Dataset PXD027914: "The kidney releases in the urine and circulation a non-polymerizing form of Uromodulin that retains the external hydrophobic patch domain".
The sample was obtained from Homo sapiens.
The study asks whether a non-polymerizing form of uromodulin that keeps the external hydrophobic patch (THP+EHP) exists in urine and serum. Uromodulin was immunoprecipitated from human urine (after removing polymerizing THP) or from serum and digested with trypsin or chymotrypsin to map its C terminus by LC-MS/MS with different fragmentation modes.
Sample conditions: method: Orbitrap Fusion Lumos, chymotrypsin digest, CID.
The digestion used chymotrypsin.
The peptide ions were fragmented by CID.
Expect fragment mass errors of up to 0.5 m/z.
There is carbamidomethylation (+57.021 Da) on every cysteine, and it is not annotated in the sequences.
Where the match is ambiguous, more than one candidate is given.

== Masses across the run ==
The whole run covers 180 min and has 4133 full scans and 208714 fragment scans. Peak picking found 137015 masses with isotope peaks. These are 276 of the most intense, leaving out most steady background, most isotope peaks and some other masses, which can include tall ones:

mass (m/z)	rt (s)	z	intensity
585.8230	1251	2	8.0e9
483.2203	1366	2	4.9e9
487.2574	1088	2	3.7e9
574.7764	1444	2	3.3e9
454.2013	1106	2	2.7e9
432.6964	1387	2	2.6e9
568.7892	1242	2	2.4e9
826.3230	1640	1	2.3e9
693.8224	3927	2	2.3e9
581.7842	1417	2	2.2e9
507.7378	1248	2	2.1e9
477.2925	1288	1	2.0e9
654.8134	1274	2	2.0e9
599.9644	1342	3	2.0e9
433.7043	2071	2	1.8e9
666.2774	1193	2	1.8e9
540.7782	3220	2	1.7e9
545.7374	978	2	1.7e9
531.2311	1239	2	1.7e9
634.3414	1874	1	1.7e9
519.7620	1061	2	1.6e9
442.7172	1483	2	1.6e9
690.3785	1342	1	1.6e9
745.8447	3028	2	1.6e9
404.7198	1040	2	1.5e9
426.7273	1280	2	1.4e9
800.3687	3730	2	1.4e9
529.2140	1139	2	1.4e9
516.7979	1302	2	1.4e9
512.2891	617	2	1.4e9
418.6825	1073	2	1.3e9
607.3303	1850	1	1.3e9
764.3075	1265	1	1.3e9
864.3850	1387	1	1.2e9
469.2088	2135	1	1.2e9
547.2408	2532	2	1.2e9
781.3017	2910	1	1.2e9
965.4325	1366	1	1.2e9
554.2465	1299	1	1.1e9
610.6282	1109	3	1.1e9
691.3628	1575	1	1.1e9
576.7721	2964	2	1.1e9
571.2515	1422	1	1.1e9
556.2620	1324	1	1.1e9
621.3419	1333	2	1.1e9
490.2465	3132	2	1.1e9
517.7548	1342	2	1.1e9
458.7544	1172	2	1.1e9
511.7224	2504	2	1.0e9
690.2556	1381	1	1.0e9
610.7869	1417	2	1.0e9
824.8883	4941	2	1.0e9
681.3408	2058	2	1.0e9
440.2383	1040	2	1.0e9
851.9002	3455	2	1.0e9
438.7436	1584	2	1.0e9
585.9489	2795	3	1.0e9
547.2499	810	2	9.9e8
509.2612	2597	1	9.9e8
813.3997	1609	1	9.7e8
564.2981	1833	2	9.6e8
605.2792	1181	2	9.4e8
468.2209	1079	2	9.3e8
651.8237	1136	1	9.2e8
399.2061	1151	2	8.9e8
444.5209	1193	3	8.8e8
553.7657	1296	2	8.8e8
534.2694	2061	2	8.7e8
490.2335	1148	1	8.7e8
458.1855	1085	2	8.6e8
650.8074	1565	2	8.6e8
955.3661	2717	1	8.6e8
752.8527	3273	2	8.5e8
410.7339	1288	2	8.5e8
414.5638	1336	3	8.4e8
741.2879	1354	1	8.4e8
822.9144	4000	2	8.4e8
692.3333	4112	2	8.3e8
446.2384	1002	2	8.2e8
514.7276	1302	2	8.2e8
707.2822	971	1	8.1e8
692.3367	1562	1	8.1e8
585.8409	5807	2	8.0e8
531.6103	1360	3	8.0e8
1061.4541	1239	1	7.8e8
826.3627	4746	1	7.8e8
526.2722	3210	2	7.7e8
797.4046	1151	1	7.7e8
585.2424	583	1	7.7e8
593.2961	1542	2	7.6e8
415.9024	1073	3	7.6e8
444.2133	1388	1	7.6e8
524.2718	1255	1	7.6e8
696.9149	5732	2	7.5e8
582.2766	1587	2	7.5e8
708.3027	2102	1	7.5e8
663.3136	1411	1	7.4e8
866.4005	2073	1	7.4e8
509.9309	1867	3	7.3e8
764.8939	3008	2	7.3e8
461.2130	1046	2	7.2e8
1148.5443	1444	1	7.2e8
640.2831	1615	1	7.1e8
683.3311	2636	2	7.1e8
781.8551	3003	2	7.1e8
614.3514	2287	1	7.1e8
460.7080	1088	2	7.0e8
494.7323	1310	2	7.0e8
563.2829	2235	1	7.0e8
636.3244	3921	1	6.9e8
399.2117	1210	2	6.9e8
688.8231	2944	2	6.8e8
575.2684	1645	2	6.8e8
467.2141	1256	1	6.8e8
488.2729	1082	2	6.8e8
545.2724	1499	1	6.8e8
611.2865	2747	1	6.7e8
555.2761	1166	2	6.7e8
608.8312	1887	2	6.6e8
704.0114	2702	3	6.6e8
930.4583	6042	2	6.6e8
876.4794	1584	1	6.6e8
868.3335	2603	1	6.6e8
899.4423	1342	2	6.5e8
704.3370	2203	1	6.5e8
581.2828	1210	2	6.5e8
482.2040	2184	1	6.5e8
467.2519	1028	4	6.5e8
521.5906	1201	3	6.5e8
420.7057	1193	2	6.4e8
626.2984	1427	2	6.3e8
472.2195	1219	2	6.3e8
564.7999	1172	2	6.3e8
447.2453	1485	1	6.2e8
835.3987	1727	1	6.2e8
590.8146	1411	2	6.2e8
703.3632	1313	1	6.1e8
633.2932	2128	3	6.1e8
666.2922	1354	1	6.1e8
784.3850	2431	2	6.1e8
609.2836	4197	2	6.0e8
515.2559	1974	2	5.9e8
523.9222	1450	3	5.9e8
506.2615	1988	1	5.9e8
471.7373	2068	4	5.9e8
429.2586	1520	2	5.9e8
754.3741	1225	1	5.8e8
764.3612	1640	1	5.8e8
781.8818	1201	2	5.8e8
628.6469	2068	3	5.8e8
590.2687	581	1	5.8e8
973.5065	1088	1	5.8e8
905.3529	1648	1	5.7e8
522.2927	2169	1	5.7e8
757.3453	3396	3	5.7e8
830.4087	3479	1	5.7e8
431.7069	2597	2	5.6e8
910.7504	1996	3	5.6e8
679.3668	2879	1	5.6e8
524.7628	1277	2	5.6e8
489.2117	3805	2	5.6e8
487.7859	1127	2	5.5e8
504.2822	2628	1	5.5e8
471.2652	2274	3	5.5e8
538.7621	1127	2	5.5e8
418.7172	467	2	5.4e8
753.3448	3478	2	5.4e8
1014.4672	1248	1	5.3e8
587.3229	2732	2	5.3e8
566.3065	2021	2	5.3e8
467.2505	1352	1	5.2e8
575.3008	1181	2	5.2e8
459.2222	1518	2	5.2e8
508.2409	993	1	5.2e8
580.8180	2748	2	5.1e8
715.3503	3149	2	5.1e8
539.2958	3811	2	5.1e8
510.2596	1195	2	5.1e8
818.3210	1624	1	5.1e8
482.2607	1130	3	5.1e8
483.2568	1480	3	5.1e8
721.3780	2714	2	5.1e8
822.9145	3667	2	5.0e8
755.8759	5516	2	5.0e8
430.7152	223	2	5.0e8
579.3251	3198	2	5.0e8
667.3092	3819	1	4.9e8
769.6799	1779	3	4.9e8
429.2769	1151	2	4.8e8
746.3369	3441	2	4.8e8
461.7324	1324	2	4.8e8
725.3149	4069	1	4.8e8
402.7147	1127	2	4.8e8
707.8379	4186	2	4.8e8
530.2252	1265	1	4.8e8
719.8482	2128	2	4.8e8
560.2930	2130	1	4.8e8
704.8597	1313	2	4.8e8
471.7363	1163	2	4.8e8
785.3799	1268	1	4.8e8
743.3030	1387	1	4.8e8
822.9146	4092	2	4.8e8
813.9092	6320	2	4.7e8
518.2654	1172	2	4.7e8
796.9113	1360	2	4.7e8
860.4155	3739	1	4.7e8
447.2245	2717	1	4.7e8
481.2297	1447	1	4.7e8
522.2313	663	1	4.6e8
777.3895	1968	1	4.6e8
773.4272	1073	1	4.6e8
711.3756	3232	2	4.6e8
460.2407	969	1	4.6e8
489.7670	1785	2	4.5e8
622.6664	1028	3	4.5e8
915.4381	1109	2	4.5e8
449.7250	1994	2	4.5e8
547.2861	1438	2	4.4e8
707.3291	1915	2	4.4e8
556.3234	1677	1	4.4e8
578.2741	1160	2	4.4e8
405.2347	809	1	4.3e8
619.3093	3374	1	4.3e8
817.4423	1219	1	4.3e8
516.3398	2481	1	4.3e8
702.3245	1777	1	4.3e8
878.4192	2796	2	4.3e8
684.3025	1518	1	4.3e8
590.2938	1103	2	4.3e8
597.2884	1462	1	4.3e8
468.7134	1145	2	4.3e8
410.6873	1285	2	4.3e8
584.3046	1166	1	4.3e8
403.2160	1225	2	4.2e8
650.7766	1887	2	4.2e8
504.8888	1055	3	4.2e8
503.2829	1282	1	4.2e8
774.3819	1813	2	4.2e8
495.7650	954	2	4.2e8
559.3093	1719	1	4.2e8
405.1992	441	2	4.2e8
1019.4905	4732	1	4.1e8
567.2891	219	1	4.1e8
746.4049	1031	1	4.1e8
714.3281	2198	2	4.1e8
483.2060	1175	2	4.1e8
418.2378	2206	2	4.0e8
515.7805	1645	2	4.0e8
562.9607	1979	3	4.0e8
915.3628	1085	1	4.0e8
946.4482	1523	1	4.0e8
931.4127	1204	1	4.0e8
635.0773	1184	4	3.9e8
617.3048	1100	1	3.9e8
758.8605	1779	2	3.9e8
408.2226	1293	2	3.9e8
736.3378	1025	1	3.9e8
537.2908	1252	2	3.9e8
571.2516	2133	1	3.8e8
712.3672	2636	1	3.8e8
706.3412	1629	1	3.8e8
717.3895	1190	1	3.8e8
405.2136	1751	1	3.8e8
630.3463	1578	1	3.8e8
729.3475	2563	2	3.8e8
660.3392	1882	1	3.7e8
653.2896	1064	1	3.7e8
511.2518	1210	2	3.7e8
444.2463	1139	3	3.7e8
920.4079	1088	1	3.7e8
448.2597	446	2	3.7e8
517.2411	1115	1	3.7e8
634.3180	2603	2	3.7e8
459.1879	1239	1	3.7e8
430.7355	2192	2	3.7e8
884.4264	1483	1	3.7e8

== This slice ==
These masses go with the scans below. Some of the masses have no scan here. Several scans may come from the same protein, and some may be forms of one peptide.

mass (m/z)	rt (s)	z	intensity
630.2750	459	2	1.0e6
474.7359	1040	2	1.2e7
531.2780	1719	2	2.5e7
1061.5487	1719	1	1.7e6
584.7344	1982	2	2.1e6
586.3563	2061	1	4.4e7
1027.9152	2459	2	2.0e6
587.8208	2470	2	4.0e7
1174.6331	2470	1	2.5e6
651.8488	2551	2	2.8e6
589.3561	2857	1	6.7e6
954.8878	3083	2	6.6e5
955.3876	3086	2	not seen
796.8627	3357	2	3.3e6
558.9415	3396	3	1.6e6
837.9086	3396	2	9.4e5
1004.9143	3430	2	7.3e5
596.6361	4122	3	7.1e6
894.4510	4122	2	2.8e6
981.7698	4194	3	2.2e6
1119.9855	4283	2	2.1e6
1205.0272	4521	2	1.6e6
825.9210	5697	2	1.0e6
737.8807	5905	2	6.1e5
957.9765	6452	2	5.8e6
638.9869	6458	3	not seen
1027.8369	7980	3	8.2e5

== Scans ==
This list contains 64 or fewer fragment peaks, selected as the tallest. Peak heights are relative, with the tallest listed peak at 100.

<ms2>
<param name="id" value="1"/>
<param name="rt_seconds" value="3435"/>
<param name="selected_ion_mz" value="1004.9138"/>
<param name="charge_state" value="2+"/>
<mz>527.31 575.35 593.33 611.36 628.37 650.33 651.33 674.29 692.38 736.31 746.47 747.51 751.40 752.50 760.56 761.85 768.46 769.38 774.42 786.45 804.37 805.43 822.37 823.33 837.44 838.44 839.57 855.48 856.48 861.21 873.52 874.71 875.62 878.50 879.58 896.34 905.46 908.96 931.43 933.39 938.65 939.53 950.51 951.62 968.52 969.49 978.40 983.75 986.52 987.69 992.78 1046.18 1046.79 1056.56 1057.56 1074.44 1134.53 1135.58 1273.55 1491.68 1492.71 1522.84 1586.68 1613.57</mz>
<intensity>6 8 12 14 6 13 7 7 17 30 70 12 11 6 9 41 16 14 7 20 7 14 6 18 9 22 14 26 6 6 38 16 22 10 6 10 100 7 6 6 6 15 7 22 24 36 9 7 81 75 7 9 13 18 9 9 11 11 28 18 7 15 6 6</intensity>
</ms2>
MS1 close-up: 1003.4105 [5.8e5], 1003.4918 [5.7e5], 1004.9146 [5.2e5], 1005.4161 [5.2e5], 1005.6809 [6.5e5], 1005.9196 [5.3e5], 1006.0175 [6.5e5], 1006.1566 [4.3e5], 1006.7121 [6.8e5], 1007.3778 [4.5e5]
Top hit: AQPVCGSDGHTYPSECML
P(correct): 90%
Runners-up: none close
Source protein: Agrin (AGRN, O00468)
Explained peaks: 736.31 -> y6 | 1613.57 -> y14 | 905.46 -> y16(2+) +PV | 969.49 -> y17(2+) +Q | 1273.55 -> b12 | 1586.68 -> b15 +PSE | 939.53 -> b17(2+) +CM | 855.48 -> b9-NH3 | 856.48 -> b9-NH3 isotope

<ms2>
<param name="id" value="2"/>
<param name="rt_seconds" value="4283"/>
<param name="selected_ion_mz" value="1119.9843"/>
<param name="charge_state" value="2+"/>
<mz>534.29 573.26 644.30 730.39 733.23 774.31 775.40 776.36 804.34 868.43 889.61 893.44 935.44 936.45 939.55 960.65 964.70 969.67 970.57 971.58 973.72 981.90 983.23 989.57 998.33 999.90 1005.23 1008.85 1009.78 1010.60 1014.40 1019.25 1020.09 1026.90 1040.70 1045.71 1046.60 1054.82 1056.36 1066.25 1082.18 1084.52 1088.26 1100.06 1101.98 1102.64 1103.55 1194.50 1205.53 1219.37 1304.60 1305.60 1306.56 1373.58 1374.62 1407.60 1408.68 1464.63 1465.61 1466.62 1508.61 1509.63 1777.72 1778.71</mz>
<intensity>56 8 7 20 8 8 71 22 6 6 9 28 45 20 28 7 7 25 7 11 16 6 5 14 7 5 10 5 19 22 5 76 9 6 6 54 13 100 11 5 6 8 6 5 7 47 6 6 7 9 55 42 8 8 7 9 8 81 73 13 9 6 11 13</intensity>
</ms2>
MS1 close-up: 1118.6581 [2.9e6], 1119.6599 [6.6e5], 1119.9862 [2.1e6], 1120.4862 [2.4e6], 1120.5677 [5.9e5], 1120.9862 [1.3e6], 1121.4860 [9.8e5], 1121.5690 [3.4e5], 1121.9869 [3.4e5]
Top hit: GALCEAETGRCVCPSECVAL
P(correct): 99%
Runners-up: none close
Source protein: Agrin (AGRN, O00468)
Explained peaks: 775.40 -> y7 | 935.44 -> y8 +C | 1194.50 -> y10 +CV | 1407.60 -> y12 +GR | 1508.61 -> y13 +T | 999.90 -> y17(2+) | 1205.53 -> b11 | 1304.60 -> b12 +V | 1464.63 -> b13 +C | 1777.72 -> b16 +PSE | 969.67 -> b17(2+) +C | 1019.25 -> b18(2+) +V | 573.26 -> y5-H2O | 804.34 -> a8 | 776.36 -> y7 isotope | 936.45 -> y8 isotope | 1305.60 -> b12 isotope | 1408.68 -> y12 isotope | 1465.61 -> b13 isotope | 1509.63 -> y13 isotope | 1778.71 -> b16 isotope

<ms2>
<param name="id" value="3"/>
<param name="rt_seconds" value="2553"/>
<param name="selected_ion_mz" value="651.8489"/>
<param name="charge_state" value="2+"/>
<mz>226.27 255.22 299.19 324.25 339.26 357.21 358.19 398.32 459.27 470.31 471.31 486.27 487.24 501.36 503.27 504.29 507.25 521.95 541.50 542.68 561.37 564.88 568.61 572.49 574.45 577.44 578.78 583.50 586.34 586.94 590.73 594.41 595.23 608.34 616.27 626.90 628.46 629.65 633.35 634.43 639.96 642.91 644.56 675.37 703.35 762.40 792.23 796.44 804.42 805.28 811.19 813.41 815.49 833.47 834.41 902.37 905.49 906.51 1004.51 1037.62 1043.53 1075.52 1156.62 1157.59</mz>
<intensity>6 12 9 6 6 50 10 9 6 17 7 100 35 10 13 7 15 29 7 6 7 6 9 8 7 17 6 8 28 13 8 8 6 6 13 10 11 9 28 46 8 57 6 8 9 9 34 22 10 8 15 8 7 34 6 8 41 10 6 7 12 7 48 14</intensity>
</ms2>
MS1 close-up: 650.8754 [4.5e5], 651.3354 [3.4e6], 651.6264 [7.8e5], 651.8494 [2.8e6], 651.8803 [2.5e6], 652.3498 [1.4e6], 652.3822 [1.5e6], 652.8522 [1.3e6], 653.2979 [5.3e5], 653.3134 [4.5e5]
Top hit: LNAVTESEKALQ
P(correct): 99%
Runners-up: none close
Source protein: a variant or close relative of Agrin (AGRN, O00468)
Explained peaks: 459.27 -> y4 | 675.37 -> y6 +SE | 804.42 -> y7 +E | 905.49 -> y8 +T | 1004.51 -> y9 +V | 1075.52 -> y10 +A | 299.19 -> b3 +LNA | 398.32 -> b4 +V | 628.46 -> b6 +TE | 1043.53 -> b10 | 1156.62 -> b11 +L | 642.91 -> precursor-H2O(2+) | 906.51 -> y8 isotope | 1157.59 -> b11 isotope

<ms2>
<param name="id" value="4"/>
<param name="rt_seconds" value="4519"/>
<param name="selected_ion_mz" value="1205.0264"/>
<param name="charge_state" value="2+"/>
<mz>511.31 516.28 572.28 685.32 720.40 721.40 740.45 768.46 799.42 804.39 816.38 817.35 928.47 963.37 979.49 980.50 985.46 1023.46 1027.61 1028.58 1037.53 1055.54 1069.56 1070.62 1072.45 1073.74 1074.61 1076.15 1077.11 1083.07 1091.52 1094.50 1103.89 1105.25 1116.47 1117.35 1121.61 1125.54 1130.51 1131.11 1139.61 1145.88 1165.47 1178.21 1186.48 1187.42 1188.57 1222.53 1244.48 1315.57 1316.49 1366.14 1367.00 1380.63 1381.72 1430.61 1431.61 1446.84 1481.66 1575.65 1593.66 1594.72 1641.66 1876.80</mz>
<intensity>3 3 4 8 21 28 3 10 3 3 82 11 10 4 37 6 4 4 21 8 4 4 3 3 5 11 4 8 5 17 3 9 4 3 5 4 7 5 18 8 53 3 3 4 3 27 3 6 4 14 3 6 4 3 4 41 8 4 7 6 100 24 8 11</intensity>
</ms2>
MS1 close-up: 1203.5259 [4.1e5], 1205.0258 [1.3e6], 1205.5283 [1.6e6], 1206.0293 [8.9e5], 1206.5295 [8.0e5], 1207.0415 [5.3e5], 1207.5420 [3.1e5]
Top hit: RGAPEGTVCGSDGADYPGECQLL
P(correct): 99%
Runners-up: none close
Source protein: Agrin (AGRN, O00468)
Explained peaks: 816.38 -> y7 | 979.49 -> y8 +Y | 1094.50 -> y9 +D | 1165.47 -> y10 +A | 1222.53 -> y11 +G | 1481.66 -> y14 +GSD | 1641.66 -> y15 +C | 511.31 -> b5 | 768.46 -> b8 +GTV | 928.47 -> b9 +C | 985.46 -> b10 +G | 1072.45 -> b11 +S | 1187.42 -> b12 +D | 1244.48 -> b13 +G | 1315.57 -> b14 +A | 1430.61 -> b15 +D | 1593.66 -> b16 +Y | 1876.80 -> b19 +PGE | 1083.07 -> b21(2+) +CQ | 1139.61 -> b22(2+) +L | 516.28 -> y4-NH3 | 799.42 -> y7-NH3 | 1055.54 -> b11-NH3 | 1575.65 -> b16-H2O | 1130.51 -> b22-H2O(2+) | 740.45 -> a8 | 817.35 -> y7 isotope | 980.50 -> y8 isotope | 1188.57 -> b12 isotope | 1316.49 -> b14 isotope | 1431.61 -> b15 isotope | 1594.72 -> b16 isotope

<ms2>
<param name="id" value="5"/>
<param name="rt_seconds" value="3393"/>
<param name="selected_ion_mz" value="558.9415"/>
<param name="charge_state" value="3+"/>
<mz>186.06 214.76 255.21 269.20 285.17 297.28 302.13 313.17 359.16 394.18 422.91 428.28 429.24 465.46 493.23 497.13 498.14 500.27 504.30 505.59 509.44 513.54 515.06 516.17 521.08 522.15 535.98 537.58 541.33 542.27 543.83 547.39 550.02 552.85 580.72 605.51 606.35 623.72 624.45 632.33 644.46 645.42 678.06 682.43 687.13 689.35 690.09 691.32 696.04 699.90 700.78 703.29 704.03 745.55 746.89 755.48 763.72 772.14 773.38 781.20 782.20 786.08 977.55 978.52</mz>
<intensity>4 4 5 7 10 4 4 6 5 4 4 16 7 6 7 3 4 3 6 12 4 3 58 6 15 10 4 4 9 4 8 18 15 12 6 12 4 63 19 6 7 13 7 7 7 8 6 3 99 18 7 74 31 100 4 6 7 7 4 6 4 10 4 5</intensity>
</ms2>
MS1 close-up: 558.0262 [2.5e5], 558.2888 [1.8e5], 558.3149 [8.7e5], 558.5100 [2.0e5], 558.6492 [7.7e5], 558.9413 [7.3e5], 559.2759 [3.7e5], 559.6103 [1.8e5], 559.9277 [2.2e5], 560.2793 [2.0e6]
Top hit: NAVTESEKALQSNHF
P(correct): 99%
Runners-up: none close
Source protein: a variant or close relative of Agrin (AGRN, O00468)
Explained peaks: 504.30 -> y4 | 632.33 -> y5 +Q | 645.42 -> y11(2+) | 696.04 -> y12(2+) +T | 521.08 -> y14(3+) +AV | 186.06 -> b2 +NA | 285.17 -> b3 +V | 515.06 -> b5 +TE | 755.48 -> b14(2+) | 745.55 -> y13(2+) or y6 | 552.85 -> precursor-H2O(3+) | 516.17 -> b5 isotope

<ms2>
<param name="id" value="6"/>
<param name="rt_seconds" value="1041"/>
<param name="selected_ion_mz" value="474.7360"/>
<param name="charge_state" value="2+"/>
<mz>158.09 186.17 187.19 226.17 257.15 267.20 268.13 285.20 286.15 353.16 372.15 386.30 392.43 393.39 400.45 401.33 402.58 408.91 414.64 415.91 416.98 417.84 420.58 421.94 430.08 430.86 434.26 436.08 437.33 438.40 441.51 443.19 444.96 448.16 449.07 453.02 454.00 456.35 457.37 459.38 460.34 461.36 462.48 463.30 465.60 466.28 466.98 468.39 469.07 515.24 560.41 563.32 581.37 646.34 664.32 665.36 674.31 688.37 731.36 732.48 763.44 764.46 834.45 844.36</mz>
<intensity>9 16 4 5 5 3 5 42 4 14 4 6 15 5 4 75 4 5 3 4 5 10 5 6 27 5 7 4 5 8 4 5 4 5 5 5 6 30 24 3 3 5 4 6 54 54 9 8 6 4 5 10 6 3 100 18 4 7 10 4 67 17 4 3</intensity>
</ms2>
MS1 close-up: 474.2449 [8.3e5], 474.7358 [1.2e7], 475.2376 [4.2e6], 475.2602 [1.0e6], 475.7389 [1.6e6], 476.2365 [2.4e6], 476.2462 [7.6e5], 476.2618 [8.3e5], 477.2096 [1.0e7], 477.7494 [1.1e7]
Relative to scan 5, the neutral mass is about 726.35 Da lighter. The peaks in common include scan 5's b2, b3 and b5.
Top hit: NAVTESEKA
P(correct): 99%
Runners-up: none close
Source protein: a variant or close relative of Agrin (AGRN, O00468)
Explained peaks: 434.26 -> y4 | 563.32 -> y5 +E | 664.32 -> y6 +T | 763.44 -> y7 +V | 834.45 -> y8 +A | 417.84 -> y8(2+) | 186.17 -> b2 +NA | 285.20 -> b3 +V | 386.30 -> b4 +T | 515.24 -> b5 +E | 731.36 -> b7 +SE | 646.34 -> y6-H2O | 267.20 -> b3-H2O | 268.13 -> b3-NH3 | 158.09 -> a2 | 257.15 -> a3 | 465.60 -> precursor-H2O(2+) | 665.36 -> y6 isotope | 732.48 -> b7 isotope | 764.46 -> y7 isotope

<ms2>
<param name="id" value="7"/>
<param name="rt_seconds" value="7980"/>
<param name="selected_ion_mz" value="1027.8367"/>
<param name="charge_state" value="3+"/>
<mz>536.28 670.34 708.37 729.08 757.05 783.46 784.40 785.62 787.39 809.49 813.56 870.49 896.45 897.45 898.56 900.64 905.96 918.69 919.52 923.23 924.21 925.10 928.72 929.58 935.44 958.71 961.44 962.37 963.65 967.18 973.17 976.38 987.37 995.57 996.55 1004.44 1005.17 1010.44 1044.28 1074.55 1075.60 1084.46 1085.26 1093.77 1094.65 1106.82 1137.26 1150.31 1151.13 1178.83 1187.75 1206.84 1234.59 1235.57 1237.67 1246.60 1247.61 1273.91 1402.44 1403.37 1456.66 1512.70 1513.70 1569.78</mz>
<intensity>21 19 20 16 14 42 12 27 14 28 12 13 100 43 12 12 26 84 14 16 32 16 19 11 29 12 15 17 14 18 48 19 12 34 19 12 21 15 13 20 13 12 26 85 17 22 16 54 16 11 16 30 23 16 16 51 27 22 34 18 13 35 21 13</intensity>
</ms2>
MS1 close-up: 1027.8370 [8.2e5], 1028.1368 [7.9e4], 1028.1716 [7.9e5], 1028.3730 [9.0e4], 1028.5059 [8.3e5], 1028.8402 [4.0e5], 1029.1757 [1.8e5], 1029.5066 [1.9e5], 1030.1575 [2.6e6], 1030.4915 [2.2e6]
Top hit: DGGNKVVISGFGDPLICDNQVSTGDTRIF
P(correct): 99%
Runners-up: none close
Source protein: Agrin (AGRN, O00468)
Explained peaks: 536.28 -> y4 | 708.37 -> y6 +GD | 809.49 -> y7 +T | 896.45 -> y8 +S | 995.57 -> y9 +V | 1237.67 -> y11 +NQ | 1512.70 -> y13 +CD | 757.05 -> y13(2+) | 813.56 -> y14(2+) +I | 918.69 -> y16(2+) +PL | 1004.44 -> y18(2+) +GD | 1106.82 -> y20(2+) +GF | 1150.31 -> y21(2+) +S | 1206.84 -> y22(2+) +I | 670.34 -> b7 | 783.46 -> b8 +I | 870.49 -> b9 +S | 1074.55 -> b11 +GF | 1246.60 -> b13 +GD | 729.08 -> b15(2+) +PL | 1569.78 -> b16 +I | 785.62 -> b16(2+) | 923.23 -> b18(2+) +CD | 1044.28 -> b20(2+) +NQ | 1093.77 -> b21(2+) +V | 1137.26 -> b22(2+) +S | 1187.75 -> b23(2+) +T | 1273.91 -> b25(2+) +GD | 1402.44 -> b27(2+) +TR | 935.44 -> b27(3+) | 973.17 -> b28(3+) +I | 784.40 -> b8 isotope | 897.45 -> y8 isotope | 996.55 -> y9 isotope | 1075.60 -> b11 isotope | 1247.61 -> b13 isotope | 1513.70 -> y13 isotope

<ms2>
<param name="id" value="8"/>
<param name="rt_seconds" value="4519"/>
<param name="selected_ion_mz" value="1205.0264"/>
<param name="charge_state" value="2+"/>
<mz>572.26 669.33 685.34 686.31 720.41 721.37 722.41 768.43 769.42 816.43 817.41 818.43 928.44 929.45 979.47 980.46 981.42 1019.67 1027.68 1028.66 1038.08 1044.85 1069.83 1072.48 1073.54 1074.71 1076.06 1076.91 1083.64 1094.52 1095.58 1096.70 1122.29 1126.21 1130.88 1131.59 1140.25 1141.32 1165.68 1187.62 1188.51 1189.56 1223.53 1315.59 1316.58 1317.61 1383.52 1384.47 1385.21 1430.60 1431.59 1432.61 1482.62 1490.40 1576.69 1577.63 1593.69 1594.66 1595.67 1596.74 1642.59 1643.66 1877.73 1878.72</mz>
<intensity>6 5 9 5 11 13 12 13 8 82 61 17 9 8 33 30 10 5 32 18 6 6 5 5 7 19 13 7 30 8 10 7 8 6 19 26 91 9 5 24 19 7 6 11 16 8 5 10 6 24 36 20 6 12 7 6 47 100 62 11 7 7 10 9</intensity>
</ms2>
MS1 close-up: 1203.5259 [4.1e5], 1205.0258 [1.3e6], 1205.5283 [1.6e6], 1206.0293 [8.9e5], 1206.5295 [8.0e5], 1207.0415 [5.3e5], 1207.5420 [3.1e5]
Same precursor as scan 4 and at about the same time. Shared peaks include scan 4's b12, b14, b15, b16, y7, y8, y9 and y10.
Top hit: RGAPEGTVCGSDGADYPGECQLL
P(correct): 90%
Runners-up: none close
Source protein: Agrin (AGRN, O00468)
Explained peaks: 816.43 -> y7 | 979.47 -> y8 +Y | 1094.52 -> y9 +D | 1165.68 -> y10 +A | 669.33 -> b7 | 768.43 -> b8 +V | 928.44 -> b9 +C | 1072.48 -> b11 +GS | 1187.62 -> b12 +D | 1315.59 -> b14 +GA | 1430.60 -> b15 +D | 1593.69 -> b16 +Y | 1576.69 -> b16-NH3 | 769.42 -> b8 isotope | 1188.51 -> b12 isotope | 1577.63 -> b16-NH3 isotope

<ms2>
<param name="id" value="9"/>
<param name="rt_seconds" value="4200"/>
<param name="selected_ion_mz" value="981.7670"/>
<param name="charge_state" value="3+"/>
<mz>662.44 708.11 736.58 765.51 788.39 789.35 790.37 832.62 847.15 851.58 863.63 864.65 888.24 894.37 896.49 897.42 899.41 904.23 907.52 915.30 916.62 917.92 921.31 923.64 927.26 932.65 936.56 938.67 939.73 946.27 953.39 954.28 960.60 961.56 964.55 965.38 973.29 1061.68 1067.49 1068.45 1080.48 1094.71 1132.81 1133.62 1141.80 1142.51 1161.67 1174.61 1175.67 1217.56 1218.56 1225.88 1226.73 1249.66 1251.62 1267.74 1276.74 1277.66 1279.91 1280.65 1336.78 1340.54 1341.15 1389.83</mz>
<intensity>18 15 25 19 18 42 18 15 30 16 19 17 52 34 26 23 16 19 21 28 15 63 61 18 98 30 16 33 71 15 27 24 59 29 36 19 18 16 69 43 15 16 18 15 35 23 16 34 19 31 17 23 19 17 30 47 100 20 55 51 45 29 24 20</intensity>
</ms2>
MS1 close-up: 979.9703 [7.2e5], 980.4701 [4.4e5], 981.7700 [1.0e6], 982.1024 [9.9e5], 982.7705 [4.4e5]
Top hit: NSALGCCSDGKTPSLDAEGSNCPATKVF
P(correct): 99%
Runners-up: none close
Source protein: Agrin (AGRN, O00468)
Explained peaks: 662.44 -> y6 | 936.56 -> y8 +NC | 1080.48 -> y10 +GS | 1280.65 -> y12 +AE | 847.15 -> y16(2+) | 1279.91 -> y24(2+) | 832.62 -> b16(2+) | 932.65 -> b18(2+) +AE | 1061.68 -> b21(2+) +GSN | 1141.80 -> b22(2+) +C | 1225.88 -> b24(2+) +PA | 1340.54 -> b26(2+) +TK | 1389.83 -> b27(2+) +V

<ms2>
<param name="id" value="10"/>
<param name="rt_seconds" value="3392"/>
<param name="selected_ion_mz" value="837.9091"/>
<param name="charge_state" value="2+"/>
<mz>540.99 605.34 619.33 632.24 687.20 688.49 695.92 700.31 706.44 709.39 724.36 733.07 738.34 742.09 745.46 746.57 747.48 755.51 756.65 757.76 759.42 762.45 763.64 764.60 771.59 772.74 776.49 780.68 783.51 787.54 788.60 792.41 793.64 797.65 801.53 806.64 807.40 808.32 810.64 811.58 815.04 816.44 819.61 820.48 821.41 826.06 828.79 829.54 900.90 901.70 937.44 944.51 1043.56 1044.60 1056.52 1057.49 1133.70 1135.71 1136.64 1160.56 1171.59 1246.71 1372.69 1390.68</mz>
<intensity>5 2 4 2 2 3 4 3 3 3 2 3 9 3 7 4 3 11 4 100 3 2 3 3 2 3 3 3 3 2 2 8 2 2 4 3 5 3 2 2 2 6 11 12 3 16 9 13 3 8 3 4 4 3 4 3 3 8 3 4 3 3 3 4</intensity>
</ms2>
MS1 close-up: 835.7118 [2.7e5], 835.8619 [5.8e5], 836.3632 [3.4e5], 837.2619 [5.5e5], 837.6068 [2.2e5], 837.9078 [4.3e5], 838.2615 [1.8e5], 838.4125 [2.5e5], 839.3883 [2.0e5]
Top hit: NAVTESEKALQSNHF
P(correct): 99%
Runners-up: none close
Source protein: a variant or close relative of Agrin (AGRN, O00468)
Explained peaks: 632.24 -> y5 | 816.44 -> y7 +AL | 944.51 -> y8 +K | 1160.56 -> y10 +SE | 1390.68 -> y12 +TE | 1043.56 -> b10 | 1171.59 -> b11 +Q | 755.51 -> b14(2+) +SNH | 1056.52 -> y9-NH3 | 828.79 -> precursor-H2O(2+) | 1044.60 -> b10 isotope | 1057.49 -> y9-NH3 isotope

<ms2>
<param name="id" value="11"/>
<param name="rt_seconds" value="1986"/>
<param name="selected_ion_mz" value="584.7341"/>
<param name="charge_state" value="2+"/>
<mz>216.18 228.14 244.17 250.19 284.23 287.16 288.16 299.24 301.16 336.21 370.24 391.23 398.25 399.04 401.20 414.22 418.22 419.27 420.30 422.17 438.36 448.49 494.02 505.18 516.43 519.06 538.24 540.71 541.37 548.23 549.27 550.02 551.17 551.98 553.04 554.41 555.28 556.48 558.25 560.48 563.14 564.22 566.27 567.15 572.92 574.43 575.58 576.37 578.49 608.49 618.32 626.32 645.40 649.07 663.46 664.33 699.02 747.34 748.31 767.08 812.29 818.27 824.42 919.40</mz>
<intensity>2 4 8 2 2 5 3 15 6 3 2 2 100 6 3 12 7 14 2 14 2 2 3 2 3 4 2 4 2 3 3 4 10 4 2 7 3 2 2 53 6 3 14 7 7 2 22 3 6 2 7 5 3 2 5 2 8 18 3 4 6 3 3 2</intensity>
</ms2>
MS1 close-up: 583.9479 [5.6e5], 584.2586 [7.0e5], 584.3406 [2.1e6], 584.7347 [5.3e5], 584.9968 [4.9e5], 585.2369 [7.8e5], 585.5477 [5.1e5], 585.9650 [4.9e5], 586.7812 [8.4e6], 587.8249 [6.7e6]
Top hit: GSACELEATAC
P(correct): 90%
Runners-up: none close
Source protein: Agrin (AGRN, O00468)
Explained peaks: 250.19 -> y2 +AC | 422.17 -> y4 +AT | 551.17 -> y5 +E | 216.18 -> b3 +GSA | 505.18 -> b5 +CE | 618.32 -> b6 +L | 747.34 -> b7 +E | 818.27 -> b8 +A | 919.40 -> b9 +T | 575.58 -> precursor-H2O(2+) | 551.98 -> y5 isotope | 748.31 -> b7 isotope

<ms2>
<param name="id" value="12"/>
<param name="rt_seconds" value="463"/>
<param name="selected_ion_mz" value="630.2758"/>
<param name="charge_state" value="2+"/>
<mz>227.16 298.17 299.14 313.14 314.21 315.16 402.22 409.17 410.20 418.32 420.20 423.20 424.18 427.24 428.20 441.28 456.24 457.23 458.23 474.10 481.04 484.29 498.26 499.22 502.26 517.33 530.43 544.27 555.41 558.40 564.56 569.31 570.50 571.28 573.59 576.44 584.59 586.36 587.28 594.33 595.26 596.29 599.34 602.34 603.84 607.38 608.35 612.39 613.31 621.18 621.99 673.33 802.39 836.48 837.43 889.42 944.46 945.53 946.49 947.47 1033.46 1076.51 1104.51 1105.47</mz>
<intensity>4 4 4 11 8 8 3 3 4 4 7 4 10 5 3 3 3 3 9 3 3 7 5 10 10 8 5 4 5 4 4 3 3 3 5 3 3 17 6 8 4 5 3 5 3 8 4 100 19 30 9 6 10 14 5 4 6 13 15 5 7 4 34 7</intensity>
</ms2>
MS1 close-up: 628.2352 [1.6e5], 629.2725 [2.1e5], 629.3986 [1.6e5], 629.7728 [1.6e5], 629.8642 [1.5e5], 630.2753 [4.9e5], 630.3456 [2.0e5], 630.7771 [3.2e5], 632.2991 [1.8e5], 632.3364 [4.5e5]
Top hit: GARCVEESGSAH
P(correct): 99%
Runners-up: none close
Source protein: Agrin (AGRN, O00468)
Explained peaks: 227.16 -> y2 +AH | 314.21 -> y3 +S | 458.23 -> y5 +SG | 544.27 -> b5 | 673.33 -> b6 +E | 802.39 -> b7 +E | 889.42 -> b8 +S | 946.49 -> b9 +G | 1033.46 -> b10 +S | 517.33 -> b10(2+) | 1104.51 -> b11 +A | 569.31 -> y6-H2O | 427.24 -> b4-H2O | 1076.51 -> a11 | 621.18 -> precursor-H2O(2+) | 947.47 -> b9 isotope | 1105.47 -> b11 isotope

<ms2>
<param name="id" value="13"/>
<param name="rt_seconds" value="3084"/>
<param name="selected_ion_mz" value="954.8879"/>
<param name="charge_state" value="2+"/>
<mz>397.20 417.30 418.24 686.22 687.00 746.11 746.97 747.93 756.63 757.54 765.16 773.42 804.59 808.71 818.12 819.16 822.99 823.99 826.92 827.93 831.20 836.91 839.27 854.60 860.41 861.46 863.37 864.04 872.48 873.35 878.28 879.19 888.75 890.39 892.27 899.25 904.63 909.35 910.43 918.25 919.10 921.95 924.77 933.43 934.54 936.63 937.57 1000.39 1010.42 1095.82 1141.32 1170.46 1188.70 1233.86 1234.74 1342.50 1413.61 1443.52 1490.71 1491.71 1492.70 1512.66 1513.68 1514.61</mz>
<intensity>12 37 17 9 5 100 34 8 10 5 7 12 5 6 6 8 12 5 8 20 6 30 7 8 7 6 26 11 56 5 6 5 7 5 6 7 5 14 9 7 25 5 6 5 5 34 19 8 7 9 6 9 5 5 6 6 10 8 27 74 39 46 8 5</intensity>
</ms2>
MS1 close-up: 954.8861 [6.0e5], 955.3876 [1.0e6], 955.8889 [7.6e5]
Top hit: HVASAGPCETCGDAVCAF
P(correct): 99%
Runners-up: none close
Source protein: Agrin (AGRN, O00468)
Explained peaks: 397.20 -> y3 +CAF | 899.25 -> y8 | 1000.39 -> y9 +T | 1443.52 -> y13 | 909.35 -> b9 | 1010.42 -> b10 +T | 1170.46 -> b11 +C | 1342.50 -> b13 +GD | 1413.61 -> b14 +A | 1512.66 -> b15 +V | 836.91 -> b16(2+) +C | 872.48 -> b17(2+) +A | 910.43 -> b9 isotope | 1513.68 -> b15 isotope

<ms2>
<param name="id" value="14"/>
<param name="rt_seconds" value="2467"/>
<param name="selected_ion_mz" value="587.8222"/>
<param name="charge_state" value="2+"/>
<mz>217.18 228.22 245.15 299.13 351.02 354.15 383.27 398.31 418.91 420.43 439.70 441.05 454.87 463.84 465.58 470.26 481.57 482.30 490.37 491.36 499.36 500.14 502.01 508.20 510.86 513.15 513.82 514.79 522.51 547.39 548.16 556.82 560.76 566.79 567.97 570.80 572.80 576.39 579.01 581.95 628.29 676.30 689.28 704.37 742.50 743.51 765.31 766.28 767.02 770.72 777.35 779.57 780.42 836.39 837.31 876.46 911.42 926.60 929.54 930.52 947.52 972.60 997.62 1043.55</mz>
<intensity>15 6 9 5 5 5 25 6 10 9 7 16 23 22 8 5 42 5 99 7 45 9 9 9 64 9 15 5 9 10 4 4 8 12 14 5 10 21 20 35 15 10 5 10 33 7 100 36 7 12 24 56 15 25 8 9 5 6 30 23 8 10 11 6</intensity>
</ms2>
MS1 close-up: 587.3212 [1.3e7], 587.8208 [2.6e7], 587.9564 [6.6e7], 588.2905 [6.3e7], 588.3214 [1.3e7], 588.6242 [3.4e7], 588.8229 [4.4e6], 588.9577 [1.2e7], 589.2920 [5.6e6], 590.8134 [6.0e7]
Against scan 3, the neutral mass is about 128.05 Da lighter. The peaks in common include that scan's b3, b4 and b6. Moved by the same mass: scan 3's y6 to 547.39 (y5 here), y7 to 676.30 (y6 here), y8 to 777.35 (y7 here), y9 to 876.46 (y8 here), y10 to 947.52 (y9 here).
Top hit: LNAVTESEKAL
P(correct): 99%
Runners-up: none close
Source protein: a variant or close relative of Agrin (AGRN, O00468)
Explained peaks: 547.39 -> y5 | 676.30 -> y6 +E | 777.35 -> y7 +T | 876.46 -> y8 +V | 947.52 -> y9 +A | 228.22 -> b2 +LN | 299.13 -> b3 +A | 398.31 -> b4 +V | 499.36 -> b5 +T | 628.29 -> b6 +E | 972.60 -> b9 +SEK | 929.54 -> y9-H2O | 482.30 -> b5-NH3 | 522.51 -> b10(2+) or y10-H2O(2+) | 579.01 -> precursor-H2O(2+)

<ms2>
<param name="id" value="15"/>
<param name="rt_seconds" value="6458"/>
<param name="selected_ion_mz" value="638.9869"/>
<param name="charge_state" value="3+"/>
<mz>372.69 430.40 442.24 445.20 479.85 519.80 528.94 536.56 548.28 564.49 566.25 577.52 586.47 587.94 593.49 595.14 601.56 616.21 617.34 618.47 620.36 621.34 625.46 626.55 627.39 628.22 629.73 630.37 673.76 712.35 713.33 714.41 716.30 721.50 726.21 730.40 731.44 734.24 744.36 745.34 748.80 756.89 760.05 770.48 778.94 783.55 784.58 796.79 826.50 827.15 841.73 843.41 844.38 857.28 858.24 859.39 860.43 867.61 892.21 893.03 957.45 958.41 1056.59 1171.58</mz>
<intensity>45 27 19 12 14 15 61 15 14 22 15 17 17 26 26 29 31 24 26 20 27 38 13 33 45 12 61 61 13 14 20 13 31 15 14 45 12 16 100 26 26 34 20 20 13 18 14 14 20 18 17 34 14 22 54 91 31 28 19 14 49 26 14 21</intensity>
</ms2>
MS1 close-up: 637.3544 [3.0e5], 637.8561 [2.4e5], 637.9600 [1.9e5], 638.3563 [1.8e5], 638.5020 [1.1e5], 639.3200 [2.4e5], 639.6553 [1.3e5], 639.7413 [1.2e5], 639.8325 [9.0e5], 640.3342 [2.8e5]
Top hit: TGTVEEILNVDPVQHTY
P(correct): 99%
Runners-up: none close
Source protein: Agrin (AGRN, O00468)
Explained peaks: 548.28 -> y4 | 744.36 -> y6 +PV | 372.69 -> y6(2+) | 859.39 -> y7 +D | 430.40 -> y7(2+) | 479.85 -> y8(2+) +V | 593.49 -> y10(2+) +LN | 778.94 -> y13(2+) +EEI | 617.34 -> b6 | 730.40 -> b7 +I | 843.41 -> b8 +L | 957.45 -> b9 +N | 1056.59 -> b10 +V | 528.94 -> b10(2+) | 1171.58 -> b11 +D | 586.47 -> b11(2+) | 867.61 -> b16(2+) | 712.35 -> b7-H2O | 519.80 -> b10-H2O(2+) | 731.44 -> b7 isotope | 745.34 -> y6 isotope | 844.38 -> b8 isotope | 860.43 -> y7 isotope

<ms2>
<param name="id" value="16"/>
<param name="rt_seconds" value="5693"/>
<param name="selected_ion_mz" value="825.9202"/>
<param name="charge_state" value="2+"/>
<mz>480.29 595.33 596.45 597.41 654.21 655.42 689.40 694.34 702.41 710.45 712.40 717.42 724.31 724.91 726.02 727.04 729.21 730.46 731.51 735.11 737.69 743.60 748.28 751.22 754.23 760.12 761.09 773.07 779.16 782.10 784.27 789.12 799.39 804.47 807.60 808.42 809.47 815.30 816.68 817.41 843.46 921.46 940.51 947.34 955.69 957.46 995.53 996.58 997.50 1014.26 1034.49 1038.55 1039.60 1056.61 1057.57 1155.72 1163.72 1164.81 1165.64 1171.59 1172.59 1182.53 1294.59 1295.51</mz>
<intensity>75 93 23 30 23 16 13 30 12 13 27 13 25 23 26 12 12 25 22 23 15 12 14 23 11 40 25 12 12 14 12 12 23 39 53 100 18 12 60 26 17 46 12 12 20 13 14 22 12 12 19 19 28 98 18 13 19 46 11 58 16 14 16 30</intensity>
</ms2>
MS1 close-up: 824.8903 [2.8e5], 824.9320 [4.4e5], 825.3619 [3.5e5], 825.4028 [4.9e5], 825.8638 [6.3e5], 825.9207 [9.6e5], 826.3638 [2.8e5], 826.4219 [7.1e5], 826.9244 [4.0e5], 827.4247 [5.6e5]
Compared with scan 15, this peptide measures about 264.11 Da lighter. The peaks in common include that scan's b7, b8, b9, b10 and b11. Shifted by that mass: scan 15's y6 to 480.29 (y4 here), y7 to 595.33 (y5 here).
Top hit: TGTVEEILNVDPVQH
P(correct): 99%
Runners-up: none close
Source protein: Agrin (AGRN, O00468)
Explained peaks: 480.29 -> y4 | 595.33 -> y5 +D | 694.34 -> y6 +V | 808.42 -> y7 +N | 921.46 -> y8 +L | 1034.49 -> y9 +I | 1163.72 -> y10 +E | 730.46 -> b7 | 843.46 -> b8 +L | 957.46 -> b9 +N | 1056.61 -> b10 +V | 1171.59 -> b11 +D | 712.40 -> b7-H2O | 940.51 -> b9-NH3 | 1038.55 -> b10-H2O | 1039.60 -> b10-NH3 | 702.41 -> a7 | 816.68 -> precursor-H2O(2+) | 596.45 -> y5 isotope | 809.47 -> y7 isotope | 1057.57 -> b10 isotope | 1172.59 -> b11 isotope

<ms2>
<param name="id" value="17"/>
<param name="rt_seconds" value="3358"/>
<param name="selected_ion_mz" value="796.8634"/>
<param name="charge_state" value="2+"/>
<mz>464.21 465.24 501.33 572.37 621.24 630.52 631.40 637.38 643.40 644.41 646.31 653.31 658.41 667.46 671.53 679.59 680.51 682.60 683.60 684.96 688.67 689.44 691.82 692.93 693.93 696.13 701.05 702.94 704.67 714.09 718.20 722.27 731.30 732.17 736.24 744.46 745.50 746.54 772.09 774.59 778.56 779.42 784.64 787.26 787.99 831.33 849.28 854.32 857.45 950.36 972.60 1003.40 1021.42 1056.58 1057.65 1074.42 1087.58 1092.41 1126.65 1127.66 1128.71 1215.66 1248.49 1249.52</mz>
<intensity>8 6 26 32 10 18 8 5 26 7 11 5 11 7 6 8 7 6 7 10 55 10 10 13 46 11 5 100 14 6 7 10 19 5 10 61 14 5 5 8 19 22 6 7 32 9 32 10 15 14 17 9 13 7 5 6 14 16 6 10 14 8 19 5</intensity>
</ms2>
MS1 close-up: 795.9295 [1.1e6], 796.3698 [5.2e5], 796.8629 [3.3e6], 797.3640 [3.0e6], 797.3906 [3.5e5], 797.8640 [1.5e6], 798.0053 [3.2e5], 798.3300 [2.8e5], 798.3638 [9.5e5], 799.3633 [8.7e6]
Top hit: GCCQDN[+0.9840]ITAARGVGL
P(correct): 99%
Runners-up: none close
Source protein: Agrin (AGRN, O00468)
Explained peaks: 501.33 -> y5 | 572.37 -> y6 +A | 643.40 -> y7 +A | 744.46 -> y8 +T | 857.45 -> y9 +I | 972.60 -> y10 +N[+0.9840] | 1087.58 -> y11 +D | 1215.66 -> y12 +Q | 688.67 -> y13(2+) +C | 621.24 -> b5 | 736.24 -> b6 +N[+0.9840] | 849.28 -> b7 +I | 950.36 -> b8 +T | 1021.42 -> b9 +A | 1092.41 -> b10 +A | 1248.49 -> b11 +R | 653.31 -> b12(2+) +G | 702.94 -> b13(2+) +V | 731.30 -> b14(2+) +G | 718.20 -> b6-H2O | 831.33 -> b7-H2O | 1003.40 -> b9-H2O | 1074.42 -> b10-H2O | 787.99 -> precursor-H2O(2+) | 644.41 -> y7 isotope | 745.50 -> y8 isotope | 1249.52 -> b11 isotope

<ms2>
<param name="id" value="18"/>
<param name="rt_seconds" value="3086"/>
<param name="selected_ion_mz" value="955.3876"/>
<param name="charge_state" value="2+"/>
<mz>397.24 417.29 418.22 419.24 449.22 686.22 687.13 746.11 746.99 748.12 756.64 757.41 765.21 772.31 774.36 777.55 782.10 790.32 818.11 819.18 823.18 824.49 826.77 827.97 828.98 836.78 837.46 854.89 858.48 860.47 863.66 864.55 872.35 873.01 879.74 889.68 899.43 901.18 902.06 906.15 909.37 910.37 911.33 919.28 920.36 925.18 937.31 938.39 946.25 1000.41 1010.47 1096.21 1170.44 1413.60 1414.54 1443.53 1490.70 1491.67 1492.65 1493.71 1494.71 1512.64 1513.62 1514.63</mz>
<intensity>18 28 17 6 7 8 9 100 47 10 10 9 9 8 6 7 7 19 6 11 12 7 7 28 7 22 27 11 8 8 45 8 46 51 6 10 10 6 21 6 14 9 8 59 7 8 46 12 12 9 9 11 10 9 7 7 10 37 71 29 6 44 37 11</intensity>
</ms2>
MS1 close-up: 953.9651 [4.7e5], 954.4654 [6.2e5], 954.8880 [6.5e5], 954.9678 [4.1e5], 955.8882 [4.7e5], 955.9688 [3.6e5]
Top hit: HVASAGPCETCGDAVCAF isolated at M+1
P(correct): 99%
Runners-up: none close
Source protein: Agrin (AGRN, O00468)
Explained peaks: 397.24 -> y3 +CAF | 899.43 -> y8 | 1000.41 -> y9 +T | 1443.53 -> y13 | 909.37 -> b9 | 1010.47 -> b10 +T | 1170.44 -> b11 +C | 1413.60 -> b14 +GDA | 1512.64 -> b15 +V | 872.35 -> b17(2+) +CA | 449.22 -> b5-NH3 | 910.37 -> b9 isotope | 1414.54 -> b14 isotope | 1513.62 -> b15 isotope

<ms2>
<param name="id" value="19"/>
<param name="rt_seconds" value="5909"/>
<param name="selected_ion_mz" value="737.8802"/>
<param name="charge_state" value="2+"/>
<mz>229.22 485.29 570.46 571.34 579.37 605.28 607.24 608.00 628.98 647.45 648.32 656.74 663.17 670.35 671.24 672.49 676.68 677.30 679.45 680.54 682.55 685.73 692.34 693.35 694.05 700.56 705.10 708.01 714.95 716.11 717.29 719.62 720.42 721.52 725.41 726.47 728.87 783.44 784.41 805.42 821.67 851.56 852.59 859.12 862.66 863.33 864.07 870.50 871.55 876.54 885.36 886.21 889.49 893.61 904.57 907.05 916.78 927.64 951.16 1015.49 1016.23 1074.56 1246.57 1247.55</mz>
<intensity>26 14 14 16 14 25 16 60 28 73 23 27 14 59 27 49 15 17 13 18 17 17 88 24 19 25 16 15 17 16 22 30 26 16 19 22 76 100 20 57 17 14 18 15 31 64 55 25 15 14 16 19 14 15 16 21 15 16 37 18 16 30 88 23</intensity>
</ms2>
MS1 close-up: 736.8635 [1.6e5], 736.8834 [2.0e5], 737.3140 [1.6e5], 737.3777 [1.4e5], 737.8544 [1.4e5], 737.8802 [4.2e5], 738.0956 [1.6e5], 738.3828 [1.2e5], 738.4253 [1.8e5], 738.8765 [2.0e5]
Against scan 7, this peptide measures about 1606.74 Da lighter. The peaks in common include scan 7's b7, b8, b9, b11 and b13.
Top hit: DGGNKVVISGFGDPL
P(correct): 99%
Runners-up: none close
Source protein: Agrin (AGRN, O00468)
Explained peaks: 229.22 -> y2 +PL | 605.28 -> y6 | 692.34 -> y7 +S | 805.42 -> y8 +I | 904.57 -> y9 +V | 680.54 -> y14(2+) | 571.34 -> b6 | 670.35 -> b7 +V | 783.44 -> b8 +I | 870.50 -> b9 +S | 927.64 -> b10 +G | 1074.56 -> b11 +F | 1246.57 -> b13 +GD | 672.49 -> b14(2+) +P | 728.87 -> precursor-H2O(2+) | 671.24 -> b7 isotope | 693.35 -> y7 isotope | 784.41 -> b8 isotope | 871.55 -> b9 isotope | 1247.55 -> b13 isotope

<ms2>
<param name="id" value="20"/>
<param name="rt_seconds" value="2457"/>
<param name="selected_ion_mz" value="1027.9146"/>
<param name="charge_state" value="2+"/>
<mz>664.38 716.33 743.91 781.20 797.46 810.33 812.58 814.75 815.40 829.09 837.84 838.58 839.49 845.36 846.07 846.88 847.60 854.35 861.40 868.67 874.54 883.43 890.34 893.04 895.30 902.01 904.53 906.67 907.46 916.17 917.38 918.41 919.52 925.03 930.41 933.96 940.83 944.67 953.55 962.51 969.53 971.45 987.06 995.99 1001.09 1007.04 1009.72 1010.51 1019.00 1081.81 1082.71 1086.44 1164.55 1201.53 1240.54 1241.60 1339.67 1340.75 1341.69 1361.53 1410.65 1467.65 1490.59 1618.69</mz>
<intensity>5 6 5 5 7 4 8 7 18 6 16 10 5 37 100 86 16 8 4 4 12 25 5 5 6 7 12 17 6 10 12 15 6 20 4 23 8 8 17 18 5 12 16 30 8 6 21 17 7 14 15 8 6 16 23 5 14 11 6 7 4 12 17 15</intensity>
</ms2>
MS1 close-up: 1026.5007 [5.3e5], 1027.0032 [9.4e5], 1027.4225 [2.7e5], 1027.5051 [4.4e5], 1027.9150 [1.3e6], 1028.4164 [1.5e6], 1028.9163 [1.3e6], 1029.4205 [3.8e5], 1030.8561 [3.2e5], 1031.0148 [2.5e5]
Top hit: SCDPQGAVRDDCEQM[+15.9949]TGL
P(correct): 99%
Runners-up: none close
Source protein: Agrin (AGRN, O00468)
Explained peaks: 854.35 -> y7 | 969.53 -> y8 +D | 1240.54 -> y10 +RD | 1339.67 -> y11 +V | 1410.65 -> y12 +A | 1467.65 -> y13 +G | 904.53 -> y16(2+) +DPQ | 716.33 -> b7 | 815.40 -> b8 +V | 971.45 -> b9 +R | 1086.44 -> b10 +D | 1201.53 -> b11 +D | 1361.53 -> b12 +C | 1490.59 -> b13 +E | 1618.69 -> b14 +Q | 883.43 -> b15(2+) +M[+15.9949] | 933.96 -> b16(2+) +T | 962.51 -> b17(2+) +G | 797.46 -> b8-H2O | 953.55 -> b9-H2O or b17-H2O(2+) | 1019.00 -> precursor-H2O(2+) | 1241.60 -> y10 isotope | 1340.75 -> y11 isotope

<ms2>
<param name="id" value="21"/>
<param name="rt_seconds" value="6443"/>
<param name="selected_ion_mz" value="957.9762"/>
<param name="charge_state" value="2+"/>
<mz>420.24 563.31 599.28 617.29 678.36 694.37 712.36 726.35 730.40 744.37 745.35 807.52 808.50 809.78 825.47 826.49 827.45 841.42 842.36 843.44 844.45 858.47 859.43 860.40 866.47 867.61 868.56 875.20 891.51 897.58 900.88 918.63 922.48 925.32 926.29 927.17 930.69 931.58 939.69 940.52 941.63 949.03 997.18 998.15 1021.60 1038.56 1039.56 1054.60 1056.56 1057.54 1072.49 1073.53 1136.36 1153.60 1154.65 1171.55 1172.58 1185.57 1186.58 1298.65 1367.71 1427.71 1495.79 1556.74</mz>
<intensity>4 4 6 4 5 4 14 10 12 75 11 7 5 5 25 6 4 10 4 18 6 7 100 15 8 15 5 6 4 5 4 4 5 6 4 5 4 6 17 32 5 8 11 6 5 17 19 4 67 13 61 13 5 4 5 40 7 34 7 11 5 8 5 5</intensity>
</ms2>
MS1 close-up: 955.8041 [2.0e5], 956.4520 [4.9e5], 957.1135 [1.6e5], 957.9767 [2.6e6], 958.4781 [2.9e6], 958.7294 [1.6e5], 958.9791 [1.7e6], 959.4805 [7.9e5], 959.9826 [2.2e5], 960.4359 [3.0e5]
The same neutral mass as scan 15, in a different charge state and at about the same time. Recurring here: that scan's b6, b7, b8, b10, b11, b16(2+), y6 and y7.
Top hit: TGTVEEILNVDPVQHTY
P(correct): 99%
Runners-up: none close
Source protein: Agrin (AGRN, O00468)
Explained peaks: 420.24 -> y3 +HTY | 744.37 -> y6 +PVQ | 859.43 -> y7 +D | 1072.49 -> y9 +NV | 1185.57 -> y10 +L | 1298.65 -> y11 +I | 1427.71 -> y12 +E | 1556.74 -> y13 +E | 617.29 -> b6 | 730.40 -> b7 +I | 843.44 -> b8 +L | 1056.56 -> b10 +NV | 1171.55 -> b11 +D | 1367.71 -> b13 +PV | 1495.79 -> b14 +Q | 867.61 -> b16(2+) +HT | 726.35 -> y6-H2O | 841.42 -> y7-H2O | 1054.60 -> y9-H2O | 599.28 -> b6-H2O | 712.36 -> b7-H2O | 825.47 -> b8-H2O | 1038.56 -> b10-H2O | 1039.56 -> b10-NH3 | 1153.60 -> b11-H2O | 1154.65 -> b11-NH3 | 940.52 -> b9-NH3 or y8-H2O | 949.03 -> precursor-H2O(2+) | 745.35 -> y6 isotope | 826.49 -> b8-H2O isotope | 844.45 -> b8 isotope | 860.40 -> y7 isotope | 1057.54 -> b10 isotope | 1073.53 -> y9 isotope | 1172.58 -> b11 isotope | 1186.58 -> y10 isotope

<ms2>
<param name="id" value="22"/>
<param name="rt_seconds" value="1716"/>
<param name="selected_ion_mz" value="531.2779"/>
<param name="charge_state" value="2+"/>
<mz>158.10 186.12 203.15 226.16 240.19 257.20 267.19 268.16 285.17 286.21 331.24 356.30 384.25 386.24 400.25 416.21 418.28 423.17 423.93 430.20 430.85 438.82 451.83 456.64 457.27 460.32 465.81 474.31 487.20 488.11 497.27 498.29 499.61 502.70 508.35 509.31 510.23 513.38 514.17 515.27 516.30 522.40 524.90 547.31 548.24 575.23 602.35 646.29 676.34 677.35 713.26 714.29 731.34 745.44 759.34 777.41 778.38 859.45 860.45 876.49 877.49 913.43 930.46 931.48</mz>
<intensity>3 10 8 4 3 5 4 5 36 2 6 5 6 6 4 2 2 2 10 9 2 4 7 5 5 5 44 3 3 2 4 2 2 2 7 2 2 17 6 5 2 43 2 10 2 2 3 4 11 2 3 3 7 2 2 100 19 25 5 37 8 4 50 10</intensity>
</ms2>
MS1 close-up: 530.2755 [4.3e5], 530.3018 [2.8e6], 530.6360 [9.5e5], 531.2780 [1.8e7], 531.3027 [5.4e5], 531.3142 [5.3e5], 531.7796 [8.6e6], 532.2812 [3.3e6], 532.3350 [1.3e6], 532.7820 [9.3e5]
Compared with scan 6, this peptide measures about 113.08 Da heavier. Recurring here: that scan's b2, b3, b4, b5 and b7. Moved by the same mass, divided by the ion's charge: scan 6's y4 to 547.31 (y5 here), y5 to 676.34 (y6 here), y6 to 777.41 (y7 here), y7 to 876.49 (y8 here), y8(2+) to 474.31 (y9(2+) here).
Top hit: NAVTESEKAL
P(correct): 99%
Runners-up: none close
Source protein: a variant or close relative of Agrin (AGRN, O00468)
Explained peaks: 203.15 -> y2 +AL | 331.24 -> y3 +K | 460.32 -> y4 +E | 547.31 -> y5 +S | 676.34 -> y6 +E | 777.41 -> y7 +T | 876.49 -> y8 +V | 438.82 -> y8(2+) | 474.31 -> y9(2+) +A | 186.12 -> b2 +NA | 285.17 -> b3 +V | 386.24 -> b4 +T | 515.27 -> b5 +E | 602.35 -> b6 +S | 731.34 -> b7 +E | 859.45 -> b8 +K | 930.46 -> b9 +A | 465.81 -> b9(2+) | 759.34 -> y7-H2O | 267.19 -> b3-H2O | 268.16 -> b3-NH3 | 497.27 -> b5-H2O | 713.26 -> b7-H2O | 913.43 -> b9-NH3 | 158.10 -> a2 | 257.20 -> a3 | 522.40 -> precursor-H2O(2+) | 516.30 -> b5 isotope | 548.24 -> y5 isotope | 677.35 -> y6 isotope | 778.38 -> y7 isotope | 860.45 -> b8 isotope | 877.49 -> y8 isotope | 931.48 -> b9 isotope

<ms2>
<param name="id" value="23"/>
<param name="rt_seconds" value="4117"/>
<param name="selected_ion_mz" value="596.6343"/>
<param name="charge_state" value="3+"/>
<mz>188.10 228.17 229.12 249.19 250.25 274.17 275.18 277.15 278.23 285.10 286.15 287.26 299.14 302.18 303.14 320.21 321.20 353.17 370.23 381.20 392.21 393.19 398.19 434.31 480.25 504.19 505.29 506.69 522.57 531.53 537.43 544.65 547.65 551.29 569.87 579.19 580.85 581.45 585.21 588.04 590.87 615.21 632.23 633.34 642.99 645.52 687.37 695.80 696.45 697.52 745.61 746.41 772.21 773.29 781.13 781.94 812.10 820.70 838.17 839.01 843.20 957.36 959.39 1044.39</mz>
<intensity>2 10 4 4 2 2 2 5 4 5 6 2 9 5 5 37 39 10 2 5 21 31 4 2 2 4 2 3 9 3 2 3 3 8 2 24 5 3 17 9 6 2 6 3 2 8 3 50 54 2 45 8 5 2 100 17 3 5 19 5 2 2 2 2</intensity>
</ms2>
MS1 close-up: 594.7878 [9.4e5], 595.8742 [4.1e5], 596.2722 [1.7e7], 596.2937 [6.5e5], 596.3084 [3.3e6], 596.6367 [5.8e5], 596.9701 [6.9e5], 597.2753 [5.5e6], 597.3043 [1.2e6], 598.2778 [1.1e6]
Against scan 5, the neutral mass is about 113.08 Da heavier. The peaks in common include that scan's y4, y5, y11(2+) and y12(2+). Shifted by that mass, divided by the ion's charge: that scan's b2 to 299.14 (b3 here), b3 to 398.19 (b4 here), b14(2+) to 812.10 (b15(2+) here).
Top hit: LNAVTESEKALQSNHF
P(correct): 99%
Runners-up: none close
Source protein: a variant or close relative of Agrin (AGRN, O00468)
Explained peaks: 303.14 -> y2 +HF | 504.19 -> y4 +SN | 632.23 -> y5 +Q | 537.43 -> y9(2+) | 580.85 -> y10(2+) +S | 645.52 -> y11(2+) +E | 695.80 -> y12(2+) +T | 781.13 -> y14(2+) +AV | 838.17 -> y15(2+) +N | 228.17 -> b2 +LN | 299.14 -> b3 +A | 398.19 -> b4 +V | 522.57 -> b10(2+) | 579.19 -> b11(2+) +L | 642.99 -> b12(2+) +Q | 812.10 -> b15(2+) +SNH | 285.10 -> y2-H2O | 381.20 -> b4-NH3 | 745.61 -> y13(2+) or y6 | 633.34 -> y5 isotope

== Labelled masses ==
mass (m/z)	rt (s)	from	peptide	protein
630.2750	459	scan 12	GARCVEESGSAH	AGRN
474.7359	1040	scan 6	NAVTESEKA	a variant or close relative of AGRN
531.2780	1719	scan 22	NAVTESEKAL	a variant or close relative of AGRN
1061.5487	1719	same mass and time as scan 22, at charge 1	NAVTESEKAL	a variant or close relative of AGRN
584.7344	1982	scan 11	GSACELEATAC	AGRN
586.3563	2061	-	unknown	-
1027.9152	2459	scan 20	SCDPQGAVRDDCEQM[+15.9949]TGL	AGRN
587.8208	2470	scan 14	LNAVTESEKAL	a variant or close relative of AGRN
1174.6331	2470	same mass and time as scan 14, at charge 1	LNAVTESEKAL	a variant or close relative of AGRN
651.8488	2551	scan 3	LNAVTESEKALQ	a variant or close relative of AGRN
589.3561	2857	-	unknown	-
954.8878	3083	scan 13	HVASAGPCETCGDAVCAF	AGRN
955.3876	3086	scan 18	HVASAGPCETCGDAVCAF isolated at M+1	AGRN
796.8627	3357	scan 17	GCCQDN[+0.9840]ITAARGVGL	AGRN
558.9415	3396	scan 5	NAVTESEKALQSNHF	a variant or close relative of AGRN
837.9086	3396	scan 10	NAVTESEKALQSNHF	a variant or close relative of AGRN
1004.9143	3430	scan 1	AQPVCGSDGHTYPSECML	AGRN
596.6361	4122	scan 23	LNAVTESEKALQSNHF	a variant or close relative of AGRN
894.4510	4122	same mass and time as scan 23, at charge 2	LNAVTESEKALQSNHF	a variant or close relative of AGRN
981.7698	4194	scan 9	NSALGCCSDGKTPSLDAEGSNCPATKVF	AGRN
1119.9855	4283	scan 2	GALCEAETGRCVCPSECVAL	AGRN
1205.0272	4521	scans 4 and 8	RGAPEGTVCGSDGADYPGECQLL	AGRN
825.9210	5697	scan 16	TGTVEEILNVDPVQH	AGRN
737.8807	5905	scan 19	DGGNKVVISGFGDPL	AGRN
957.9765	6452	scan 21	TGTVEEILNVDPVQHTY	AGRN
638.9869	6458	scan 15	TGTVEEILNVDPVQHTY	AGRN
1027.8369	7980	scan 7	DGGNKVVISGFGDPLICDNQVSTGDTRIF	AGRN

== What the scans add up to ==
- Scans 1, 2, 3, 4, 5, 6, 7, 8, 9, 10, 11, 12, 13, 14, 15, 16, 17, 18, 19, 20, 21, 22 and 23: 19 peptides of Agrin (AGRN, O00468) or of its close relatives.